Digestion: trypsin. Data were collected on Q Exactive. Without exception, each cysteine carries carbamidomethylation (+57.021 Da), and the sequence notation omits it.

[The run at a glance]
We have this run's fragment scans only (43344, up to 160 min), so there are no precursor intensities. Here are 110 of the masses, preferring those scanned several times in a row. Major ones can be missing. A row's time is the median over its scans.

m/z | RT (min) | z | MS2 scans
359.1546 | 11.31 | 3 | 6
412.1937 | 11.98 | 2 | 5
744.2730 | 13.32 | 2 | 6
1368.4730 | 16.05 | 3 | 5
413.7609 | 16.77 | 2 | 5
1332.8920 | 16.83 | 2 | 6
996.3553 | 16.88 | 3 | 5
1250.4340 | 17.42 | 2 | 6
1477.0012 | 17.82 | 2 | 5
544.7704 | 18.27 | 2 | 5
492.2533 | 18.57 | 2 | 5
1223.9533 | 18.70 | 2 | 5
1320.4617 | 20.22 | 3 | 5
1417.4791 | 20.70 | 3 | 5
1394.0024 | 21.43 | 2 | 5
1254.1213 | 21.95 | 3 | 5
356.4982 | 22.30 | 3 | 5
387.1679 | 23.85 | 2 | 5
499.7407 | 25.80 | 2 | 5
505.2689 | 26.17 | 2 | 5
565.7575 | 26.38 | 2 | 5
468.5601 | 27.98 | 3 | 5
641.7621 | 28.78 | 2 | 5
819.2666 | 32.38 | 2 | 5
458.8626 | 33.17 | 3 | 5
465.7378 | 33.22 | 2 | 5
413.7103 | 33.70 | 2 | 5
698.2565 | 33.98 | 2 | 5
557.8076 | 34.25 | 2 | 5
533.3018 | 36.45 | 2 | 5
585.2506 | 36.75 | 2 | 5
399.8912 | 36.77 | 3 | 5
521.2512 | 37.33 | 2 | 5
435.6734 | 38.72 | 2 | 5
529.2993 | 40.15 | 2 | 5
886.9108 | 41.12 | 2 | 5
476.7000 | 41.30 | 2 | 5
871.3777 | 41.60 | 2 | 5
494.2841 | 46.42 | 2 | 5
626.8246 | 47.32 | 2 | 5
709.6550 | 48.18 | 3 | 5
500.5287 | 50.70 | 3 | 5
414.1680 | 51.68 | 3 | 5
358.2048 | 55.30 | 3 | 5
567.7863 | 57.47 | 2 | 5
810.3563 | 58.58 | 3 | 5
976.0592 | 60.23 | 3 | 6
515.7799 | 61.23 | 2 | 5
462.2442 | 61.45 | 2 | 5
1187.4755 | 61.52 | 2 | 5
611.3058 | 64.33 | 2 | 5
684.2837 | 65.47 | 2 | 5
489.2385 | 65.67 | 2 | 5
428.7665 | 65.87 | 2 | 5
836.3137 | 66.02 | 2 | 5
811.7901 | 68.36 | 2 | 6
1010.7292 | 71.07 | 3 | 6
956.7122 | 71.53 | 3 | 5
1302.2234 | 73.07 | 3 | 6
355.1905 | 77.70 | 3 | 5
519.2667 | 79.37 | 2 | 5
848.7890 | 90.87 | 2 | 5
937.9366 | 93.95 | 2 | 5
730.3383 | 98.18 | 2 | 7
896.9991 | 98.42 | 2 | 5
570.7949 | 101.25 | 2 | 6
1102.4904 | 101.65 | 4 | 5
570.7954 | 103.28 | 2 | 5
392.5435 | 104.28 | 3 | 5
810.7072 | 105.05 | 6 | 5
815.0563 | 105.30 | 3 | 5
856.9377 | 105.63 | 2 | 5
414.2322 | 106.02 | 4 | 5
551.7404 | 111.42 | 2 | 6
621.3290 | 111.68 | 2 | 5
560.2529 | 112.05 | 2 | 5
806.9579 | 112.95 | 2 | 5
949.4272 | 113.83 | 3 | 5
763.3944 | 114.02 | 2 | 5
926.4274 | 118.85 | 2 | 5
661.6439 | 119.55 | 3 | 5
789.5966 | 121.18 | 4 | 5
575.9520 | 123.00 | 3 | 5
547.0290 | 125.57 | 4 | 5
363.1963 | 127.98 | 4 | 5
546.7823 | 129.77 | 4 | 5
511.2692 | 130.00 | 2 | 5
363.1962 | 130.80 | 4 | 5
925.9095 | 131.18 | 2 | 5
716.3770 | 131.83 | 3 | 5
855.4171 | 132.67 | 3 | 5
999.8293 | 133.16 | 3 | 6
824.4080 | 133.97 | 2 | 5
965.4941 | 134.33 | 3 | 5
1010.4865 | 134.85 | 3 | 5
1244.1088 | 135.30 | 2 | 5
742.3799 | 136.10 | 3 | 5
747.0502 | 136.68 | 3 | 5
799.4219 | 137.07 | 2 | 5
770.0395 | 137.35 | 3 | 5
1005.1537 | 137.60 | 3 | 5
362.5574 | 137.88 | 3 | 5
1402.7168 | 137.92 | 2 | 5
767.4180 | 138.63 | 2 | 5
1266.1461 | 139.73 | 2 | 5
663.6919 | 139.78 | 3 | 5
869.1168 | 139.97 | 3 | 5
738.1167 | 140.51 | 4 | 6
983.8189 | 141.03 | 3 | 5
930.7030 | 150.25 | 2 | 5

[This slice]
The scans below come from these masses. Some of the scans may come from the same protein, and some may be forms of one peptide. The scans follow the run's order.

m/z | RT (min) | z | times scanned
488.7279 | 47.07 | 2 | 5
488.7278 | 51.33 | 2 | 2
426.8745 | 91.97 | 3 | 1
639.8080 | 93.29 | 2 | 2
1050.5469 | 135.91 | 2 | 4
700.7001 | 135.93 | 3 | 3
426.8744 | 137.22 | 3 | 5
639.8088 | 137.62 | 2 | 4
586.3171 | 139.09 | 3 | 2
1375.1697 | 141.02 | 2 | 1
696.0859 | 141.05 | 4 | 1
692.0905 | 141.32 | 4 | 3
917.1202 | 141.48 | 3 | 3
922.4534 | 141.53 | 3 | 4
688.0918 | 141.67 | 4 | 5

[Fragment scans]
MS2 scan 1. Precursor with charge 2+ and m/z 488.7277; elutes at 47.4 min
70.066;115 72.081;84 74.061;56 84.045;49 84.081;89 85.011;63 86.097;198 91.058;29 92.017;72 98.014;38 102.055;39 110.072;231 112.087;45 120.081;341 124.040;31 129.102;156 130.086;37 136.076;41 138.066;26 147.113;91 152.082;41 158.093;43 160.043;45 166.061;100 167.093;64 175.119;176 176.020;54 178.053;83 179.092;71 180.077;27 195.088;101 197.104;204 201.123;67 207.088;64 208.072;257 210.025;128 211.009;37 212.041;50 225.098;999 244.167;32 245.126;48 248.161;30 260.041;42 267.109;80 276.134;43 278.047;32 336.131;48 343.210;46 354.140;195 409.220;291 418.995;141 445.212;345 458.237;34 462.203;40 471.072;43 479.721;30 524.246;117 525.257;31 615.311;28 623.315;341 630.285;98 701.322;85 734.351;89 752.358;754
Peaks accounted for:
mz,ion
72.08,imm(V)
84.05,imm(E-H2O)
102.06,imm(E)
110.07,imm(H)
112.09,imm(R-NH3)
120.08,imm(F)
158.09,y1-NH3
175.12,y1
197.10,a2
207.09,b2-H2O
225.10,b2
245.13,y2-NH3
267.11,int(HE)
336.13,b3-H2O
354.14,b3
409.22,y3
445.21,y7++
479.72,precursor-H2O++
524.25,y4
623.32,y5
734.35,y6-H2O
752.36,y6
Match: SHEVDFSR
Certainty: high
Competing matches: none found

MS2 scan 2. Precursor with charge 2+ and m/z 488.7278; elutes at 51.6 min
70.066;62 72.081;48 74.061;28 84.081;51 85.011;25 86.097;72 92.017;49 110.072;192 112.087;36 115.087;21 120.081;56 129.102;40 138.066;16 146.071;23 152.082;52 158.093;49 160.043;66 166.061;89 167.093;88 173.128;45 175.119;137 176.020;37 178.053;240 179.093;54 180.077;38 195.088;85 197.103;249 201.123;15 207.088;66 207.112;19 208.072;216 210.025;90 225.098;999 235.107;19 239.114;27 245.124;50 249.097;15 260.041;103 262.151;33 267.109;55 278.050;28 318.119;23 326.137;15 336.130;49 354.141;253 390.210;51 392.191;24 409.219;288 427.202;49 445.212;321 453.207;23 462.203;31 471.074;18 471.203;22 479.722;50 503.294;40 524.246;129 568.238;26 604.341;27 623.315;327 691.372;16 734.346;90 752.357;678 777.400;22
The same precursor as scan 1, but 4 min later. Recurring here: that scan's b2, b3, y1, y3, y4, y5, y6 and y7++.
Peaks accounted for:
mz,ion
72.08,imm(V)
110.07,imm(H)
112.09,imm(R-NH3)
120.08,imm(F)
158.09,y1-NH3
175.12,y1
197.10,a2
207.09,b2-H2O
207.11,int(FS-CO)
225.10,b2
235.11,int(FS)
239.11,int(HE-CO)
245.12,y2-NH3
249.10,int(HE-H2O)
262.15,y2
267.11,int(HE)
336.13,b3-H2O
354.14,b3
392.19,y3-NH3
409.22,y3
445.21,y7++
453.21,b4
479.72,precursor-H2O++
524.25,y4
568.24,b5
623.32,y5
734.35,y6-H2O
752.36,y6
Match: SHEVDFSR
Certainty: high
Competing matches: none found

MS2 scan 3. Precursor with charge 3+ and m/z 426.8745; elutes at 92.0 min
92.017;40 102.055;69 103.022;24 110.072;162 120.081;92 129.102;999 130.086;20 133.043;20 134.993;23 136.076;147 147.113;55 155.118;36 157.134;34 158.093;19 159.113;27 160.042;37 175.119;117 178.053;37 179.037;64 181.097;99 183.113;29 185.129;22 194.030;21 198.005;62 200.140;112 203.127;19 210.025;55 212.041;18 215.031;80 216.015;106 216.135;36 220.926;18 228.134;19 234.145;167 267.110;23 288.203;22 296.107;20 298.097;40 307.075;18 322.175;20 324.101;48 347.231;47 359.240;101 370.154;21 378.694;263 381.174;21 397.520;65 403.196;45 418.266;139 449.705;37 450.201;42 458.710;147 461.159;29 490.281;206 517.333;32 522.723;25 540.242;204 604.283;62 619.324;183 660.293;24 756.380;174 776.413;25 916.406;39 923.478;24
Peaks accounted for:
mz,ion
102.06,imm(E)
110.07,imm(H)
133.04,imm(C(cam))
136.08,imm(Y)
157.13,int(AL-CO)
158.09,y1-NH3
175.12,y1
183.11,b2-NH3
185.13,int(AL)
200.14,b2
267.11,int(HE)
288.20,y2
296.11,int(YC-CO)
298.10,int(CH)
324.10,int(YC)
359.24,y3
378.69,y6++
403.20,y9+++
449.71,y7-H2O++
450.20,y7-NH3++
458.71,y7++
461.16,int(YCH)
490.28,y4
540.24,y8++
604.28,y9++
619.32,y5
660.29,b5
756.38,y6
916.41,y7
Match: AKYCHEMALR
Certainty: high
Competing matches: none found

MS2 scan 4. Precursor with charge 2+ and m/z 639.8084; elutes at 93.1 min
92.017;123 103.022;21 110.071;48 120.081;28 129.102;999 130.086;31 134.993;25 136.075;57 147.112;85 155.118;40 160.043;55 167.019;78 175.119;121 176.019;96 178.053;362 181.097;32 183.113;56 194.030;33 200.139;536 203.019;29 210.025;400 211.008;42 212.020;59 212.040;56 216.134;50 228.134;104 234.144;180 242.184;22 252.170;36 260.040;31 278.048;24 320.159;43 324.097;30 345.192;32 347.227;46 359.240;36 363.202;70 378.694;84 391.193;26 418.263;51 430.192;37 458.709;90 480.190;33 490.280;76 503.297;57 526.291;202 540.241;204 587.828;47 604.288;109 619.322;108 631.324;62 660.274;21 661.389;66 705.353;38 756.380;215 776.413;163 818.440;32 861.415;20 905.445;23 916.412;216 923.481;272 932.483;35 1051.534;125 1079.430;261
Same neutral mass as scan 3, in a different charge state. Recurring here: scan 3's y4, y5, y6, y6++, y7, y7++, y8++ and y9++.
Peaks accounted for:
mz,ion
110.07,imm(H)
136.08,imm(Y)
175.12,y1
183.11,b2-NH3
200.14,b2
345.19,b3-H2O
359.24,y3
363.20,b3
378.69,y6++
458.71,y7++
490.28,y4
540.24,y8++
604.29,y9++
619.32,y5
756.38,y6
916.41,y7
Match: AKYCHEMALR
Certainty: high
Competing matches: none found

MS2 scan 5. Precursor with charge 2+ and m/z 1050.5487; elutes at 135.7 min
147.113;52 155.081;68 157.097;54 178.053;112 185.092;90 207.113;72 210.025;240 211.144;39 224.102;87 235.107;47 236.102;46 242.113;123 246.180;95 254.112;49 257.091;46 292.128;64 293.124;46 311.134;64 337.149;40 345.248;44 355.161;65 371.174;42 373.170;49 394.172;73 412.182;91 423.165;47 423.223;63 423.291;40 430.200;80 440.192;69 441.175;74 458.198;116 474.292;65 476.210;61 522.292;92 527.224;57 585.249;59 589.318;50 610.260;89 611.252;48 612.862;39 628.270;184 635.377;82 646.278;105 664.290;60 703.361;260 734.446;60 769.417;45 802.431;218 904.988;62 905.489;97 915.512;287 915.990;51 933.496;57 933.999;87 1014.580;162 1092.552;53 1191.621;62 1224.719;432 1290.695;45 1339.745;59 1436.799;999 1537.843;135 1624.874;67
Peaks accounted for:
mz,ion
147.11,y1
155.08,int(GP)
157.10,int(PS-CO)
185.09,int(PS)
207.11,a2
211.14,int(PI)
224.10,int(GPS-H2O)
235.11,b2
242.11,int(GPS)
246.18,y2
292.13,b3
345.25,y3
371.17,b4-H2O
373.17,int(PSST)
423.22,int(PDPI)
458.20,b5-H2O
474.29,y4
476.21,b5
522.29,int(PDPIV)
585.25,int(PSSTPD)
589.32,y5
612.86,y11++
635.38,int(PDPIVL)
646.28,b7-H2O
664.29,b7
703.36,y6
802.43,y7
904.99,y17++
905.49,y17++ M+1
915.51,y8
933.50,y18++
934.00,y18++ M+1
1014.58,y9
1224.72,y11
1339.75,y12
1436.80,y13
1537.84,y14
1624.87,y15
Match: SFGPSSTPDPIVLVNDEVVK
Certainty: high
Competing matches: none found

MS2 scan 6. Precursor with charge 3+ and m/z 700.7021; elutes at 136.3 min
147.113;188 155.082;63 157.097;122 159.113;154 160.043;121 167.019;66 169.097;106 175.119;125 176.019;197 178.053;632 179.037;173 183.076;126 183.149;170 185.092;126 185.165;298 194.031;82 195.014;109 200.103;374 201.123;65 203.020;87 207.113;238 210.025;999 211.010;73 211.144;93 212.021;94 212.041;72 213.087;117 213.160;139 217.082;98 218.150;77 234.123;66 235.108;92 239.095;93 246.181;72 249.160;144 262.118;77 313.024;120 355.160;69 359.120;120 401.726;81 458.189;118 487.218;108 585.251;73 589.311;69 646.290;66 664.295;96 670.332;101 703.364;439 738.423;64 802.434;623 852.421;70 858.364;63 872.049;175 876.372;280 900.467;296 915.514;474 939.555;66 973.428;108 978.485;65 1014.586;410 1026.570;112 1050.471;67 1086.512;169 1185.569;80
Same neutral mass as scan 5, in a different charge state. Shared peaks include scan 5's b2, b7, y1, y2, y6, y7, y8 and y9.
Peaks accounted for:
mz,ion
147.11,y1
207.11,a2
235.11,b2
246.18,y2
359.12,int(NDE)
458.19,int(VNDE)
585.25,int(PSSTPD)
646.29,b7-H2O
664.30,b7
703.36,y6
802.43,y7
858.36,b9-H2O
876.37,b9
915.51,y8
973.43,b10
1014.59,y9
1086.51,b11
Match: SFGPSSTPDPIVLVNDEVVK
Certainty: high
Competing matches: none found

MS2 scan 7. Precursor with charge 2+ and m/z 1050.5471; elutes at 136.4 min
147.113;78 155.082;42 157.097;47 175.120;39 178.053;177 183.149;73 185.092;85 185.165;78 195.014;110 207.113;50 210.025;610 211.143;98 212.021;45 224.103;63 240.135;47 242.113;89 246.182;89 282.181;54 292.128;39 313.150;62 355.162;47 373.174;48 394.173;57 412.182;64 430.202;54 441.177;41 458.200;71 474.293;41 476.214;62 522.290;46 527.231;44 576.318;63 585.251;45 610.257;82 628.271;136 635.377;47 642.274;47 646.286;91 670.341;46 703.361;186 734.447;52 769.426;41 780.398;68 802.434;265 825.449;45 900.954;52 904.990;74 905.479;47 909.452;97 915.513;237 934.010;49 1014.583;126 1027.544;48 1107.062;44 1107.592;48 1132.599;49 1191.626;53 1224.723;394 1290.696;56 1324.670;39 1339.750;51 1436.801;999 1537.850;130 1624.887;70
The same precursor as scan 5. Recurring here: that scan's y8, y9, y11, y12, y13, y14, y15 and y17++.
Peaks accounted for:
mz,ion
147.11,y1
155.08,int(GP)
157.10,int(PS-CO)
183.15,int(PI-CO)
185.09,int(PS)
207.11,a2
211.14,int(PI)
224.10,int(GPS-H2O)
242.11,int(GPS)
246.18,y2
292.13,b3
373.17,int(PSST)
458.20,b5-H2O
474.29,y4
476.21,b5
522.29,int(PDPIV)
585.25,int(PSSTPD)
635.38,int(PDPIVL)
646.29,b7-H2O
703.36,y6
769.43,y14++
802.43,y7
904.99,y17++
915.51,y8
1014.58,y9
1224.72,y11
1339.75,y12
1436.80,y13
1537.85,y14
1624.89,y15
Match: SFGPSSTPDPIVLVNDEVVK
Certainty: high
Competing matches: none found

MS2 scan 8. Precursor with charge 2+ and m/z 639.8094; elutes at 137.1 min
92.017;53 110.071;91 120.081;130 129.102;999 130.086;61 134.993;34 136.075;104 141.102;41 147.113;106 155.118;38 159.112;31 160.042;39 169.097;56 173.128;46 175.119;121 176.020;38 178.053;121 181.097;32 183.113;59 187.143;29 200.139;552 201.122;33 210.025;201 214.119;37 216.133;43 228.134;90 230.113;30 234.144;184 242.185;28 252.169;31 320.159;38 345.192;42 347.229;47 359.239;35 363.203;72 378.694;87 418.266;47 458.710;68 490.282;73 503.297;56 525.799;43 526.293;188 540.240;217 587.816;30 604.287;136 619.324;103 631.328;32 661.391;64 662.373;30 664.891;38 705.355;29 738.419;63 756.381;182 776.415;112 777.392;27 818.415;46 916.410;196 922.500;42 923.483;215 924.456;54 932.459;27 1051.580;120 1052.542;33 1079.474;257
The same precursor as scan 4, but 44 min later. Recurring here: scan 4's y4, y5, y6, y6++, y7, y7++, y8++ and y9++.
Peaks accounted for:
mz,ion
110.07,imm(H)
136.08,imm(Y)
175.12,y1
183.11,b2-NH3
200.14,b2
345.19,b3-H2O
359.24,y3
363.20,b3
378.69,y6++
458.71,y7++
490.28,y4
540.24,y8++
604.29,y9++
619.32,y5
756.38,y6
916.41,y7
1079.47,y8
Match: AKYCHEMALR
Certainty: high
Competing matches: none found

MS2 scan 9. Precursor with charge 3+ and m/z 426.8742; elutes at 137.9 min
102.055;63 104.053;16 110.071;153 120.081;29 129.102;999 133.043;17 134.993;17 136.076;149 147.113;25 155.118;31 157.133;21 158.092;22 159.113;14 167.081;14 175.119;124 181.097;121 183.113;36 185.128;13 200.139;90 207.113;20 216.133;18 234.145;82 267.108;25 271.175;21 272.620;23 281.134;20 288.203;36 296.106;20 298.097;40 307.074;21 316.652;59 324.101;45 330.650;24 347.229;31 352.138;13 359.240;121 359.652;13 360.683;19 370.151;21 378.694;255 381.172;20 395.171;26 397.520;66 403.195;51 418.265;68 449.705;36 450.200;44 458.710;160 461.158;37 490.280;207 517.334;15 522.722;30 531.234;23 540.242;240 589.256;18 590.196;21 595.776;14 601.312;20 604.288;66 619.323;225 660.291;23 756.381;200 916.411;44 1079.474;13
Same precursor as scan 3, but 46 min later. Shared peaks include that scan's y5, y6, y6++, y7, y7++, y8++, y9++ and y9+++.
Peaks accounted for:
mz,ion
102.06,imm(E)
104.05,imm(M)
110.07,imm(H)
133.04,imm(C(cam))
136.08,imm(Y)
157.13,int(AL-CO)
158.09,y1-NH3
175.12,y1
183.11,b2-NH3
185.13,int(AL)
200.14,b2
267.11,int(HE)
271.18,y2-NH3
288.20,y2
296.11,int(YC-CO)
298.10,int(CH)
324.10,int(YC)
330.65,b5++
359.24,y3
378.69,y6++
395.17,b6++
403.20,y9+++
449.71,y7-H2O++
450.20,y7-NH3++
458.71,y7++
461.16,int(YCH)
490.28,y4
531.23,y8-H2O++
540.24,y8++
589.26,int(KYCH)
595.78,y9-NH3++
601.31,y5-H2O
604.29,y9++
619.32,y5
660.29,b5
756.38,y6
916.41,y7
1079.47,y8
Match: AKYCHEMALR
Certainty: high
Competing matches: none found

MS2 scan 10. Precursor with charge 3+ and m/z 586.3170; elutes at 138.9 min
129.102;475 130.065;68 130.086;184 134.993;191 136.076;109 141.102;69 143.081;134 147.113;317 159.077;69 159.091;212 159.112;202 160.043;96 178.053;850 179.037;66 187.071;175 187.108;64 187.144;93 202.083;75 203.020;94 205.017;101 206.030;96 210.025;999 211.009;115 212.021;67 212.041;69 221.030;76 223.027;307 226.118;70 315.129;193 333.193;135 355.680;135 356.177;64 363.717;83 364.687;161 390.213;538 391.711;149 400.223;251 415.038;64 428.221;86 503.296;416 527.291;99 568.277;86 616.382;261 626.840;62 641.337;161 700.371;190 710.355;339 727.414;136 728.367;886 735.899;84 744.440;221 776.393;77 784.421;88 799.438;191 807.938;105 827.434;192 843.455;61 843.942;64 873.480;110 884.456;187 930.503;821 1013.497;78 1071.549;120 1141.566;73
Peaks accounted for:
mz,ion
129.10,y1-H2O
130.09,y1-NH3
143.08,b2
147.11,y1
159.08,int(GE-CO)
159.09,imm(W)
159.11,int(SV-CO)
187.07,int(GE)
187.11,int(SV)
202.08,int(NS)
315.13,int(GEQ)
333.19,y2
355.68,b7-H2O++
356.18,b7-NH3++
364.69,b7++
390.21,y3
428.22,b4
503.30,y4
527.29,b5
616.38,y5
641.34,b6
700.37,a7
710.36,b7-H2O
727.41,y6-NH3
728.37,b7
744.44,y6
799.44,a8
807.94,y14++
827.43,b8
843.46,y15++
873.48,y7
884.46,b9
930.50,y8
1013.50,b10
1141.57,b11
Match: AAERVNSVGEQILGWK
Certainty: high
Competing matches: none found

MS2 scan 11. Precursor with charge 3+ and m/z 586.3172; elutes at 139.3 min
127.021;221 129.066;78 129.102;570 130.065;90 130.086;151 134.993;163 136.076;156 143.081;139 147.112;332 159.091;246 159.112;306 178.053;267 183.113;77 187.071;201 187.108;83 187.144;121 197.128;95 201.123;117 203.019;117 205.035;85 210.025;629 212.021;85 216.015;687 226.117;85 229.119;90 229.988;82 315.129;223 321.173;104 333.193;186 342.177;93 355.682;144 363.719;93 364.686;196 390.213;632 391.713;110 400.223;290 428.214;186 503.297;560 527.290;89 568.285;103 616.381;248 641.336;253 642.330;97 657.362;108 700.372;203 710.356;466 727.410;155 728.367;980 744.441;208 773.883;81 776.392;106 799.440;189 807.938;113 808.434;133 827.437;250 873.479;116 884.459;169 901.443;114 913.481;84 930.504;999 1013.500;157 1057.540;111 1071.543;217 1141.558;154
Same precursor as scan 10 and at about the same time. The peaks in common include that scan's y2, y3, y4, y5, y6, y7, y8 and y14++.
Peaks accounted for:
mz,ion
129.10,y1-H2O
130.09,y1-NH3
143.08,b2
147.11,y1
159.09,imm(W)
159.11,int(SV-CO)
187.07,int(GE)
187.11,int(SV)
315.13,int(GEQ)
321.17,b6++
333.19,y2
355.68,b7-H2O++
364.69,b7++
390.21,y3
428.21,int(GEQI)
503.30,y4
527.29,b5
616.38,y5
641.34,b6
700.37,a7
710.36,b7-H2O
727.41,y6-NH3
728.37,b7
744.44,y6
799.44,a8
807.94,y14++
808.43,y14++ M+1
827.44,b8
873.48,y7
884.46,b9
913.48,y8-NH3
930.50,y8
1013.50,b10
1141.56,b11
Match: AAERVNSVGEQILGWK
Certainty: high
Competing matches: none found

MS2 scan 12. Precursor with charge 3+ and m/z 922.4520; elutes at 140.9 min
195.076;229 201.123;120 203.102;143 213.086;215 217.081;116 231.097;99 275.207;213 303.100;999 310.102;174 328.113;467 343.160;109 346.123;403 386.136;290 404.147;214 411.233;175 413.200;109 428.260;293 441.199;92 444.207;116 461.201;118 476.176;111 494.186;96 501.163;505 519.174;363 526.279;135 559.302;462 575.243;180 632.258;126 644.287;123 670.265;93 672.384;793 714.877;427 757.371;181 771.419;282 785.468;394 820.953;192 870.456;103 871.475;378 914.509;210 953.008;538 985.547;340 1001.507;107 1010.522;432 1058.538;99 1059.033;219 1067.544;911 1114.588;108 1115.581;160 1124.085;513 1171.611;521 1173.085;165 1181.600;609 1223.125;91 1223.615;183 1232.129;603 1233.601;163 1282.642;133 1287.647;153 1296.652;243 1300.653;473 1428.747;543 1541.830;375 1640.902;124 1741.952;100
Peaks accounted for:
mz,ion
201.12,int(TV)
203.10,int(ET-CO)
213.09,int(ET-H2O)
217.08,int(TD)
231.10,int(ET)
275.21,y2
303.10,b2
328.11,int(ETD-H2O)
343.16,int(DLN)
346.12,int(ETD)
386.14,b3-H2O
404.15,b3
411.23,y3-NH3
428.26,y3
444.21,int(TDLN)
494.19,int(NDYT)
501.16,b4-H2O
519.17,b4
526.28,int(LMH[+15.9949]K)
559.30,y4
632.26,b5
672.38,y5
714.88,y12++
771.42,y13++
785.47,y6
820.95,y14++
871.48,y15++
914.51,y7
953.01,y16++
985.55,y8
1010.52,y17++
1058.54,y18-H2O++
1059.03,y18-NH3++
1067.54,y18++
1114.59,y9
1115.58,y19-NH3++
1124.09,y19++
1171.61,y10
1173.09,y20-NH3++
1181.60,y20++
1223.13,y21-H2O++
1223.62,y21-NH3++
1232.13,y21++
1282.64,y11-H2O
1287.65,y22-H2O++
1296.65,y22++
1300.65,y11
1428.75,y12
1541.83,y13
1640.90,y14
1741.95,y15
Match: [+42.0106]-METDLNDYTVIKEGEAEILMH[+15.9949]KK
Certainty: fairly high
Competing matches: [+42.0106]-METDLNDYTVIKEGEAEILM[+15.9949]HKK [very low]

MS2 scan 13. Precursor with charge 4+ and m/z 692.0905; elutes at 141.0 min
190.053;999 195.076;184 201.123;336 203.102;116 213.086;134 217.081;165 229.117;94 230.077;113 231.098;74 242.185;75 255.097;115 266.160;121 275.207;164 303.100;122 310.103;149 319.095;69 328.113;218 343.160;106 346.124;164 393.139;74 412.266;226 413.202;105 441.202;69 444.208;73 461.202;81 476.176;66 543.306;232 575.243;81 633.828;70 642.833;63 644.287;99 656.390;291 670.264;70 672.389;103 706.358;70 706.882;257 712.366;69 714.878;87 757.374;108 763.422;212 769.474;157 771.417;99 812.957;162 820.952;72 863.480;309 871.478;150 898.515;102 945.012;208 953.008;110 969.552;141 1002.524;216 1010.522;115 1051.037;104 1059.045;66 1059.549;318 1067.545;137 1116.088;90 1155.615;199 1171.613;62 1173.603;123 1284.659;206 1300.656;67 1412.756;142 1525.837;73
Peaks accounted for:
mz,ion
190.05,b1
201.12,int(TV)
203.10,int(ET-CO)
213.09,int(ET-H2O)
217.08,int(TD)
229.12,int(DL)
230.08,int(ND)
231.10,int(ET)
242.19,int(IK)
255.10,b2-CH4SO
266.16,int(HK)
275.21,y2
319.10,b2
328.11,int(ETD-H2O)
343.16,int(DLN)
346.12,int(ETD)
393.14,int(NDY)
412.27,y3
444.21,int(TDLN)
543.31,y4
633.83,y11-H2O++
642.83,y11++
656.39,y5
706.88,y12++
763.42,y13++
769.47,y6
812.96,y14++
863.48,y15++
898.52,y7
945.01,y16++
969.55,y8
1002.52,y17++
1051.04,y18-NH3++
1059.55,y18++
1116.09,y19++
1155.62,y10
1173.60,y20++
1284.66,y11
1412.76,y12
1525.84,y13
Match: [+42.0106]-M[+15.9949]ETDLNDYTVIKEGEAEILMHKK
Certainty: high
Competing matches: none found

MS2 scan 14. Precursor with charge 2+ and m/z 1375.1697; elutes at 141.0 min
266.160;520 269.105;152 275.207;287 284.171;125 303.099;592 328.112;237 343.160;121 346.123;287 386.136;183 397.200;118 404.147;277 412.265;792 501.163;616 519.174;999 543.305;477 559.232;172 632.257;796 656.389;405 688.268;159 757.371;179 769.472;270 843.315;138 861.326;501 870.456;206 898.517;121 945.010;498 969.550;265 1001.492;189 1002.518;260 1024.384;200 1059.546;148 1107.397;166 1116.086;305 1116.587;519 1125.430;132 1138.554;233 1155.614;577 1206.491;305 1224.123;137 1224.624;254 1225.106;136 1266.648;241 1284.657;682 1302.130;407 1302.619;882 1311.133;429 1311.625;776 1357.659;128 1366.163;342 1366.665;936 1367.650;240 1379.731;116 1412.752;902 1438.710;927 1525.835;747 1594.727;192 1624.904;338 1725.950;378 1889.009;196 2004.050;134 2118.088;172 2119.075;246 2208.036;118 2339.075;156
Compared with scan 13, the neutral mass is about 16.01 Da lighter. Shared peaks include that scan's y10, y11, y12, y13, y16++, y17++, y18++ and y19++.
Peaks accounted for:
mz,ion
266.16,int(HK)
269.11,int(MH)
275.21,y2
303.10,b2
328.11,int(ETD-H2O)
343.16,int(DLN)
346.12,int(ETD)
386.14,b3-H2O
397.20,int(MHK)
404.15,b3
412.27,y3
501.16,b4-H2O
519.17,b4
543.31,y4
632.26,b5
656.39,y5
769.47,y6
843.32,b7-H2O
861.33,b7
898.52,y7
945.01,y16++
969.55,y8
1002.52,y17++
1024.38,b8
1059.55,y18++
1116.09,y19++
1116.59,y19++ M+1
1125.43,b9
1155.61,y10
1206.49,b10-H2O
1224.12,y21++
1224.62,y21++ M+1
1266.65,y11-H2O
1284.66,y11
1366.16,precursor-H2O++
1366.67,precursor-NH3++
1412.75,y12
1525.84,y13
1594.73,b13
1624.90,y14
1725.95,y15
1889.01,y16
2004.05,y17
2118.09,y18
2119.08,y18 M+1
Match: [+42.0106]-METDLNDYTVIKEGEAEILMHKK
Certainty: high
Competing matches: none found

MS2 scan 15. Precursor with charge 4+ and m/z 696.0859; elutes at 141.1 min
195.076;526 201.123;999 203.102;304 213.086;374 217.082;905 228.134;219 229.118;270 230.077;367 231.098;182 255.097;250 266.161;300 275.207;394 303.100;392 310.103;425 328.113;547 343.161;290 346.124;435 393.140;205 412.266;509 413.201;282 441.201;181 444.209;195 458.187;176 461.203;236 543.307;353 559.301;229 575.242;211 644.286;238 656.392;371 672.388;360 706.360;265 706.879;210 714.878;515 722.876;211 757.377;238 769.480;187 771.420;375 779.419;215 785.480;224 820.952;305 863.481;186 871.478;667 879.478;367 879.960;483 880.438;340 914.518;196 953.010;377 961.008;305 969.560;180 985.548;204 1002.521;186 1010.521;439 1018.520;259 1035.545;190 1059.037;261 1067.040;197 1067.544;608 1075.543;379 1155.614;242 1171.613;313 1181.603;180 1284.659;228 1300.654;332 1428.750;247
Compared with scan 12, the neutral mass is about 15.98 Da heavier. Recurring here: scan 12's y12++, y13++, y14++, y15++, y16++, y17++, y18++ and y20++.
Peaks accounted for:
mz,ion
255.10,b2-CH4SO
275.21,y2
328.11,int(ETD-H2O)
343.16,int(DLN)
346.12,int(ETD)
393.14,int(NDY)
412.27,y3
444.21,int(TDLN)
458.19,int(DLND)
559.30,y4
672.39,y5
706.36,y12-NH3++
714.88,y12++
771.42,y13++
820.95,y14++
871.48,y15++
914.52,y7
953.01,y16++
985.55,y8
1010.52,y17++
1035.55,y18-CH4SO++
1059.04,y18-NH3++
1067.54,y18++
1171.61,y10
1181.60,y20++
1300.65,y11
1428.75,y12
Match: [+42.0106]-M[+15.9949]ETDLNDYTVIKEGEAEILM[+15.9949]HKK
Certainty: high
Competing matches: none found

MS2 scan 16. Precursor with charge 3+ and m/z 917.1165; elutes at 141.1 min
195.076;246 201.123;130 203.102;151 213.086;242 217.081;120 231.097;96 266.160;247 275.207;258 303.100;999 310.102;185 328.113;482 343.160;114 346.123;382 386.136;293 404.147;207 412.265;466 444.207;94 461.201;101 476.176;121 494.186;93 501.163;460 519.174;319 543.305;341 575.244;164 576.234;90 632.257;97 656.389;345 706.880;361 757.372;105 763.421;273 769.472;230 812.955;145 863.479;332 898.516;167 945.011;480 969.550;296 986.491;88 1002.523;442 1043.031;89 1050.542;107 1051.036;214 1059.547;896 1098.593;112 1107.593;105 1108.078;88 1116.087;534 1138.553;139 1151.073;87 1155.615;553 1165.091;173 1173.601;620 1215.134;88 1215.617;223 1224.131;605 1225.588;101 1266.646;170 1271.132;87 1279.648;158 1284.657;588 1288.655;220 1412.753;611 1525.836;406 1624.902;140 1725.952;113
Same neutral mass as scan 14, in a different charge state and at about the same time. Shared peaks include scan 14's y13, y14, y15, y16++, y17++, y18++, y19++ and y21++.
Peaks accounted for:
mz,ion
201.12,int(TV)
203.10,int(ET-CO)
213.09,int(ET-H2O)
217.08,int(TD)
231.10,int(ET)
266.16,int(HK)
275.21,y2
303.10,b2
328.11,int(ETD-H2O)
343.16,int(DLN)
346.12,int(ETD)
386.14,b3-H2O
404.15,b3
412.27,y3
444.21,int(TDLN)
494.19,int(NDYT)
501.16,b4-H2O
519.17,b4
543.31,y4
632.26,b5
656.39,y5
706.88,y12++
763.42,y13++
769.47,y6
812.96,y14++
863.48,y15++
898.52,y7
945.01,y16++
969.55,y8
1002.52,y17++
1050.54,y18-H2O++
1051.04,y18-NH3++
1059.55,y18++
1098.59,y9
1116.09,y19++
1155.62,y10
1165.09,y20-NH3++
1173.60,y20++
1215.62,y21-NH3++
1224.13,y21++
1266.65,y11-H2O
1279.65,y22-H2O++
1284.66,y11
1288.66,y22++
1412.75,y12
1525.84,y13
1624.90,y14
1725.95,y15
Match: [+42.0106]-METDLNDYTVIKEGEAEILMHKK
Certainty: high
Competing matches: none found

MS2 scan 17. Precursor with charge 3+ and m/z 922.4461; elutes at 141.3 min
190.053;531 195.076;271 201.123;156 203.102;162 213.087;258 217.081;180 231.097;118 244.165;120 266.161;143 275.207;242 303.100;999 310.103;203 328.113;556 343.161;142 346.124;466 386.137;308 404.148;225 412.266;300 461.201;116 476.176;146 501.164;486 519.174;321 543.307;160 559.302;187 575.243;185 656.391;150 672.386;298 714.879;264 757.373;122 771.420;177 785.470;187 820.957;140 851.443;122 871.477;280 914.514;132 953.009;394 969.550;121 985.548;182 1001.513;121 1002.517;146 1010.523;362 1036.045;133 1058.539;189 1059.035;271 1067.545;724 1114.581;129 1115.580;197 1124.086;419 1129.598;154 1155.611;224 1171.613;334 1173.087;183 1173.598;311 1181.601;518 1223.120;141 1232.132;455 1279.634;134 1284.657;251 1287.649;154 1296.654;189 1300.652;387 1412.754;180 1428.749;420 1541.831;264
The same precursor as scan 12 and at about the same time. A modification may sit on another residue here, which would move the fragments between the two sites. Recurring here: scan 12's y15++, y16++, y17++, y18++, y19++, y20++, y21++ and y22++.
Peaks accounted for:
mz,ion
201.12,int(TV)
203.10,int(ET-CO)
213.09,int(ET-H2O)
217.08,int(TD)
231.10,int(ET)
266.16,int(HK)
275.21,y2
303.10,b2
328.11,int(ETD-H2O)
343.16,int(DLN)
346.12,int(ETD)
386.14,b3-H2O
404.15,b3
412.27,y3
501.16,b4-H2O
519.17,b4
559.30,y4
672.39,y5
714.88,y12++
771.42,y13++
785.47,y6
820.96,y14++
871.48,y15++
914.51,y7
953.01,y16++
985.55,y8
1001.51,y17-H2O++
1010.52,y17++
1058.54,y18-H2O++
1059.04,y18-NH3++
1067.55,y18++
1114.58,y9
1115.58,y19-NH3++
1124.09,y19++
1171.61,y10
1173.09,y20-NH3++
1173.60,y20-NH3++ M+1
1181.60,y20++
1223.12,y21-H2O++
1232.13,y21++
1287.65,y22-H2O++
1296.65,y22++
1300.65,y11
1428.75,y12
1541.83,y13
Match: [+42.0106]-METDLNDYTVIKEGEAEILM[+15.9949]HKK
Certainty: fairly high
Competing matches: none found

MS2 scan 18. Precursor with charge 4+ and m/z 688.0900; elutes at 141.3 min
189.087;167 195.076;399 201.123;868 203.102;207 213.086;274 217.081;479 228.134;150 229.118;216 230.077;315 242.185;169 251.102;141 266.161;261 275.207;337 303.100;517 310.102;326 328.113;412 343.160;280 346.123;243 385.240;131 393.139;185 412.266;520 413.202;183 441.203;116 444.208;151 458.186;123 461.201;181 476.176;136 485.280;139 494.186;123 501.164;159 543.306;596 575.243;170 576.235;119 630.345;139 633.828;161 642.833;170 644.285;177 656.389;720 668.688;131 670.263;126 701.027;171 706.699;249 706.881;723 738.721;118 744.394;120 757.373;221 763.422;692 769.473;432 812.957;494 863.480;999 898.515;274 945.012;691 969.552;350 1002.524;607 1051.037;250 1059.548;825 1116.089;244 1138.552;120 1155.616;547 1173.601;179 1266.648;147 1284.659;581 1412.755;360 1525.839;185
Same neutral mass as scan 16, in a different charge state and at about the same time. Recurring here: that scan's y13++, y14++, y15++, y16++, y17++, y18++, y19++ and y20++.
Peaks accounted for:
mz,ion
189.09,int(TD-CO)
201.12,int(TV)
217.08,int(TD)
228.13,int(LN)
229.12,int(DL)
230.08,int(ND)
242.19,int(IK)
266.16,int(HK)
275.21,y2
303.10,b2
328.11,int(ETD-H2O)
343.16,int(DLN)
346.12,int(ETD)
385.24,y6++
393.14,int(NDY)
412.27,y3
444.21,int(TDLN)
458.19,int(DLND)
485.28,y8++
494.19,int(NDYT)
501.16,b4-H2O
543.31,y4
630.35,y16+++
633.83,y11-H2O++
642.83,y11++
656.39,y5
668.69,y17+++
706.70,y18+++
706.88,y12++
744.39,y19+++
763.42,y13++
769.47,y6
812.96,y14++
863.48,y15++
898.52,y7
945.01,y16++
969.55,y8
1002.52,y17++
1051.04,y18-NH3++
1059.55,y18++
1116.09,y19++
1155.62,y10
1173.60,y20++
1266.65,y11-H2O
1284.66,y11
1412.76,y12
1525.84,y13
Match: [+42.0106]-METDLNDYTVIKEGEAEILMHKK
Certainty: high
Competing matches: none found

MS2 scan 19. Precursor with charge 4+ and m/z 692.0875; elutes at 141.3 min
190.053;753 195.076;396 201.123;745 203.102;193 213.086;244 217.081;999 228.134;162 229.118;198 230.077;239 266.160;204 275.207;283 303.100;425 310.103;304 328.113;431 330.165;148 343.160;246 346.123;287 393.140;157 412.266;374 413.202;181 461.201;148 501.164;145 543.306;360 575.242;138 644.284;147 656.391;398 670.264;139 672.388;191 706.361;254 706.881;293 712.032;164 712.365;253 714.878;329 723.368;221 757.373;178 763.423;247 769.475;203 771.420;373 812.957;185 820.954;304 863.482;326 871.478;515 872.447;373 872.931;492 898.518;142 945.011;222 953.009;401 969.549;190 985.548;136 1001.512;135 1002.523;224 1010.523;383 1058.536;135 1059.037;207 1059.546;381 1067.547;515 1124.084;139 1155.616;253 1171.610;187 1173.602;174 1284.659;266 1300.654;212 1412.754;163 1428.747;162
The same precursor as scan 13 and at about the same time. Shared peaks include scan 13's y12++, y13++, y14++, y15++, y16++, y17++, y18++ and y20++.
Peaks accounted for:
mz,ion
190.05,b1
275.21,y2
328.11,int(ETD-H2O)
330.17,int(TDL)
343.16,int(DLN)
346.12,int(ETD)
393.14,int(NDY)
412.27,y3
543.31,y4
656.39,y5
706.88,y12++
763.42,y13++
769.48,y6
812.96,y14++
863.48,y15++
898.52,y7
945.01,y16++
969.55,y8
1002.52,y17++
1059.55,y18++
1155.62,y10
1173.60,y20++
1284.66,y11
1412.75,y12
Match: [+42.0106]-M[+15.9949]ETDLNDYTVIKEGEAEILMHKK
Certainty: high
Competing matches: none found

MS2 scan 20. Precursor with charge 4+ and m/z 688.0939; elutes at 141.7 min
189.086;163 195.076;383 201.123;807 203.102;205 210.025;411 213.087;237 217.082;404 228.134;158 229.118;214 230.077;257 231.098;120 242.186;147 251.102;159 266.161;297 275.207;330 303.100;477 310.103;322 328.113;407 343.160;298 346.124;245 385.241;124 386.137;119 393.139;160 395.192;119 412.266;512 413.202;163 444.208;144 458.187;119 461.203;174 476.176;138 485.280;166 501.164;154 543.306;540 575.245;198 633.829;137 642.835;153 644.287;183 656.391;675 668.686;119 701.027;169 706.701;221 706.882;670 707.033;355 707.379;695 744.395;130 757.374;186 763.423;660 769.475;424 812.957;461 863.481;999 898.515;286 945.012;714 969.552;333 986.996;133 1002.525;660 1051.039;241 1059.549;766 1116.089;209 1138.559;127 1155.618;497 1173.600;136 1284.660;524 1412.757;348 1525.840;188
The same precursor as scan 18 and at about the same time. Recurring here: scan 18's y16++, y17++, y17+++, y18++, y18+++, y19++, y19+++ and y20++.
Peaks accounted for:
mz,ion
189.09,int(TD-CO)
201.12,int(TV)
203.10,int(ET-CO)
213.09,int(ET-H2O)
217.08,int(TD)
228.13,int(LN)
229.12,int(DL)
230.08,int(ND)
231.10,int(ET)
242.19,int(IK)
266.16,int(HK)
275.21,y2
303.10,b2
328.11,int(ETD-H2O)
343.16,int(DLN)
346.12,int(ETD)
385.24,y6++
386.14,b3-H2O
393.14,int(NDY)
412.27,y3
444.21,int(TDLN)
458.19,int(DLND)
485.28,y8++
501.16,b4-H2O
543.31,y4
633.83,y11-H2O++
642.84,y11++
656.39,y5
668.69,y17+++
706.70,y18+++
706.88,y12++
707.03,y18+++ M+1
707.38,y12++ M+1
744.40,y19+++
763.42,y13++
769.48,y6
812.96,y14++
863.48,y15++
898.52,y7
945.01,y16++
969.55,y8
1002.53,y17++
1051.04,y18-NH3++
1059.55,y18++
1116.09,y19++
1155.62,y10
1173.60,y20++
1284.66,y11
1412.76,y12
1525.84,y13
Match: [+42.0106]-METDLNDYTVIKEGEAEILMHKK
Certainty: high
Competing matches: none found

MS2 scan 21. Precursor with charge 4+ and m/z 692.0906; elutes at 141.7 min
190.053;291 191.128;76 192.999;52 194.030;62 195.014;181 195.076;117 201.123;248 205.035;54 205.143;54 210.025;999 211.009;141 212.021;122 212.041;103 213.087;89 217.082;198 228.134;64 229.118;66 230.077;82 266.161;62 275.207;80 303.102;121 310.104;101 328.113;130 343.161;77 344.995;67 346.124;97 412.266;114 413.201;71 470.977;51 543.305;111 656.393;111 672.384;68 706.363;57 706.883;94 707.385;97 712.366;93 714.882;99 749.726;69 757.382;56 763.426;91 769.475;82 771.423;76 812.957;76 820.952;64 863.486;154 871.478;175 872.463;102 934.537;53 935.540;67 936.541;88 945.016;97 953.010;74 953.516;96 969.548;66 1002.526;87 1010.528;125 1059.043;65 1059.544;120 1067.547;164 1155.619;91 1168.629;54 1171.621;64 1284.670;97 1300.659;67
The same precursor as scan 13. Recurring here: that scan's y11, y12++, y13++, y14++, y15++, y16++, y17++ and y18++.
Peaks accounted for:
mz,ion
190.05,b1
275.21,y2
328.11,int(ETD-H2O)
343.16,int(DLN)
346.12,int(ETD)
412.27,y3
543.31,y4
656.39,y5
706.88,y12++
707.39,y12++ M+1
763.43,y13++
769.48,y6
812.96,y14++
863.49,y15++
945.02,y16++
969.55,y8
1002.53,y17++
1059.54,y18++
1155.62,y10
1284.67,y11
Match: [+42.0106]-M[+15.9949]ETDLNDYTVIKEGEAEILMHKK
Certainty: high
Competing matches: none found

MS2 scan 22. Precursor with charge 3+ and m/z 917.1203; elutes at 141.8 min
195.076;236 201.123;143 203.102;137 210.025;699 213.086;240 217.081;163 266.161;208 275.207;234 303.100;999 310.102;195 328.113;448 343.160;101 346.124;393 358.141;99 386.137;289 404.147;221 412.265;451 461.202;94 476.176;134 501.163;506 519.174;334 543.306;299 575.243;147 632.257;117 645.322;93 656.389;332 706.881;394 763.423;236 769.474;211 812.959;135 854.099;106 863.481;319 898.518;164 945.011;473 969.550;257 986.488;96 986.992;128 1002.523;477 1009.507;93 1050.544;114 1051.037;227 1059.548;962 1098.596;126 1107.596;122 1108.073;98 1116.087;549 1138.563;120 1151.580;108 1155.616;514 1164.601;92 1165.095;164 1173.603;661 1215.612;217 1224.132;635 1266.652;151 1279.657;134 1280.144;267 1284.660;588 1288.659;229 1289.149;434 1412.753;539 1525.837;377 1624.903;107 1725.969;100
Same neutral mass as scan 20, in a different charge state and at about the same time. Shared peaks include scan 20's y13++, y14++, y15++, y16++, y17++, y18++, y19++ and y20++.
Peaks accounted for:
mz,ion
201.12,int(TV)
217.08,int(TD)
266.16,int(HK)
275.21,y2
303.10,b2
328.11,int(ETD-H2O)
343.16,int(DLN)
346.12,int(ETD)
386.14,b3-H2O
404.15,b3
412.27,y3
501.16,b4-H2O
519.17,b4
543.31,y4
632.26,b5
656.39,y5
706.88,y12++
763.42,y13++
769.47,y6
812.96,y14++
863.48,y15++
898.52,y7
945.01,y16++
969.55,y8
1002.52,y17++
1050.54,y18-H2O++
1051.04,y18-NH3++
1059.55,y18++
1098.60,y9
1116.09,y19++
1155.62,y10
1164.60,y20-H2O++
1165.10,y20-NH3++
1173.60,y20++
1215.61,y21-NH3++
1224.13,y21++
1266.65,y11-H2O
1280.14,y22-NH3++
1284.66,y11
1412.75,y12
1525.84,y13
1624.90,y14
Match: [+42.0106]-METDLNDYTVIKEGEAEILMHKK
Certainty: high
Competing matches: none found

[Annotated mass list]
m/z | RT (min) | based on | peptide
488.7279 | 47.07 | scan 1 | SHEVDFSR
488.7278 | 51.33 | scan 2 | SHEVDFSR
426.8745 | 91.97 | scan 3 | AKYCHEMALR
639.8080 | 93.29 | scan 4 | AKYCHEMALR
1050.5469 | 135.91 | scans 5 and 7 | SFGPSSTPDPIVLVNDEVVK
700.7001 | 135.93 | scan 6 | SFGPSSTPDPIVLVNDEVVK
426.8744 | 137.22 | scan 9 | AKYCHEMALR
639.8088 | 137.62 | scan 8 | AKYCHEMALR
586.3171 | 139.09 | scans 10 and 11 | AAERVNSVGEQILGWK
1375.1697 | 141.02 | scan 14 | [+42.0106]-METDLNDYTVIKEGEAEILMHKK
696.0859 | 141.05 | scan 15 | [+42.0106]-M[+15.9949]ETDLNDYTVIKEGEAEILM[+15.9949]HKK
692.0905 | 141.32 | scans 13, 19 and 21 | [+42.0106]-M[+15.9949]ETDLNDYTVIKEGEAEILMHKK
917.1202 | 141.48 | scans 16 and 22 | [+42.0106]-METDLNDYTVIKEGEAEILMHKK
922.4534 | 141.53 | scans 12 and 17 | [+42.0106]-METDLNDYTVIKEGEAEILM[+15.9949]HKK
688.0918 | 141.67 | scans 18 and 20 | [+42.0106]-METDLNDYTVIKEGEAEILMHKK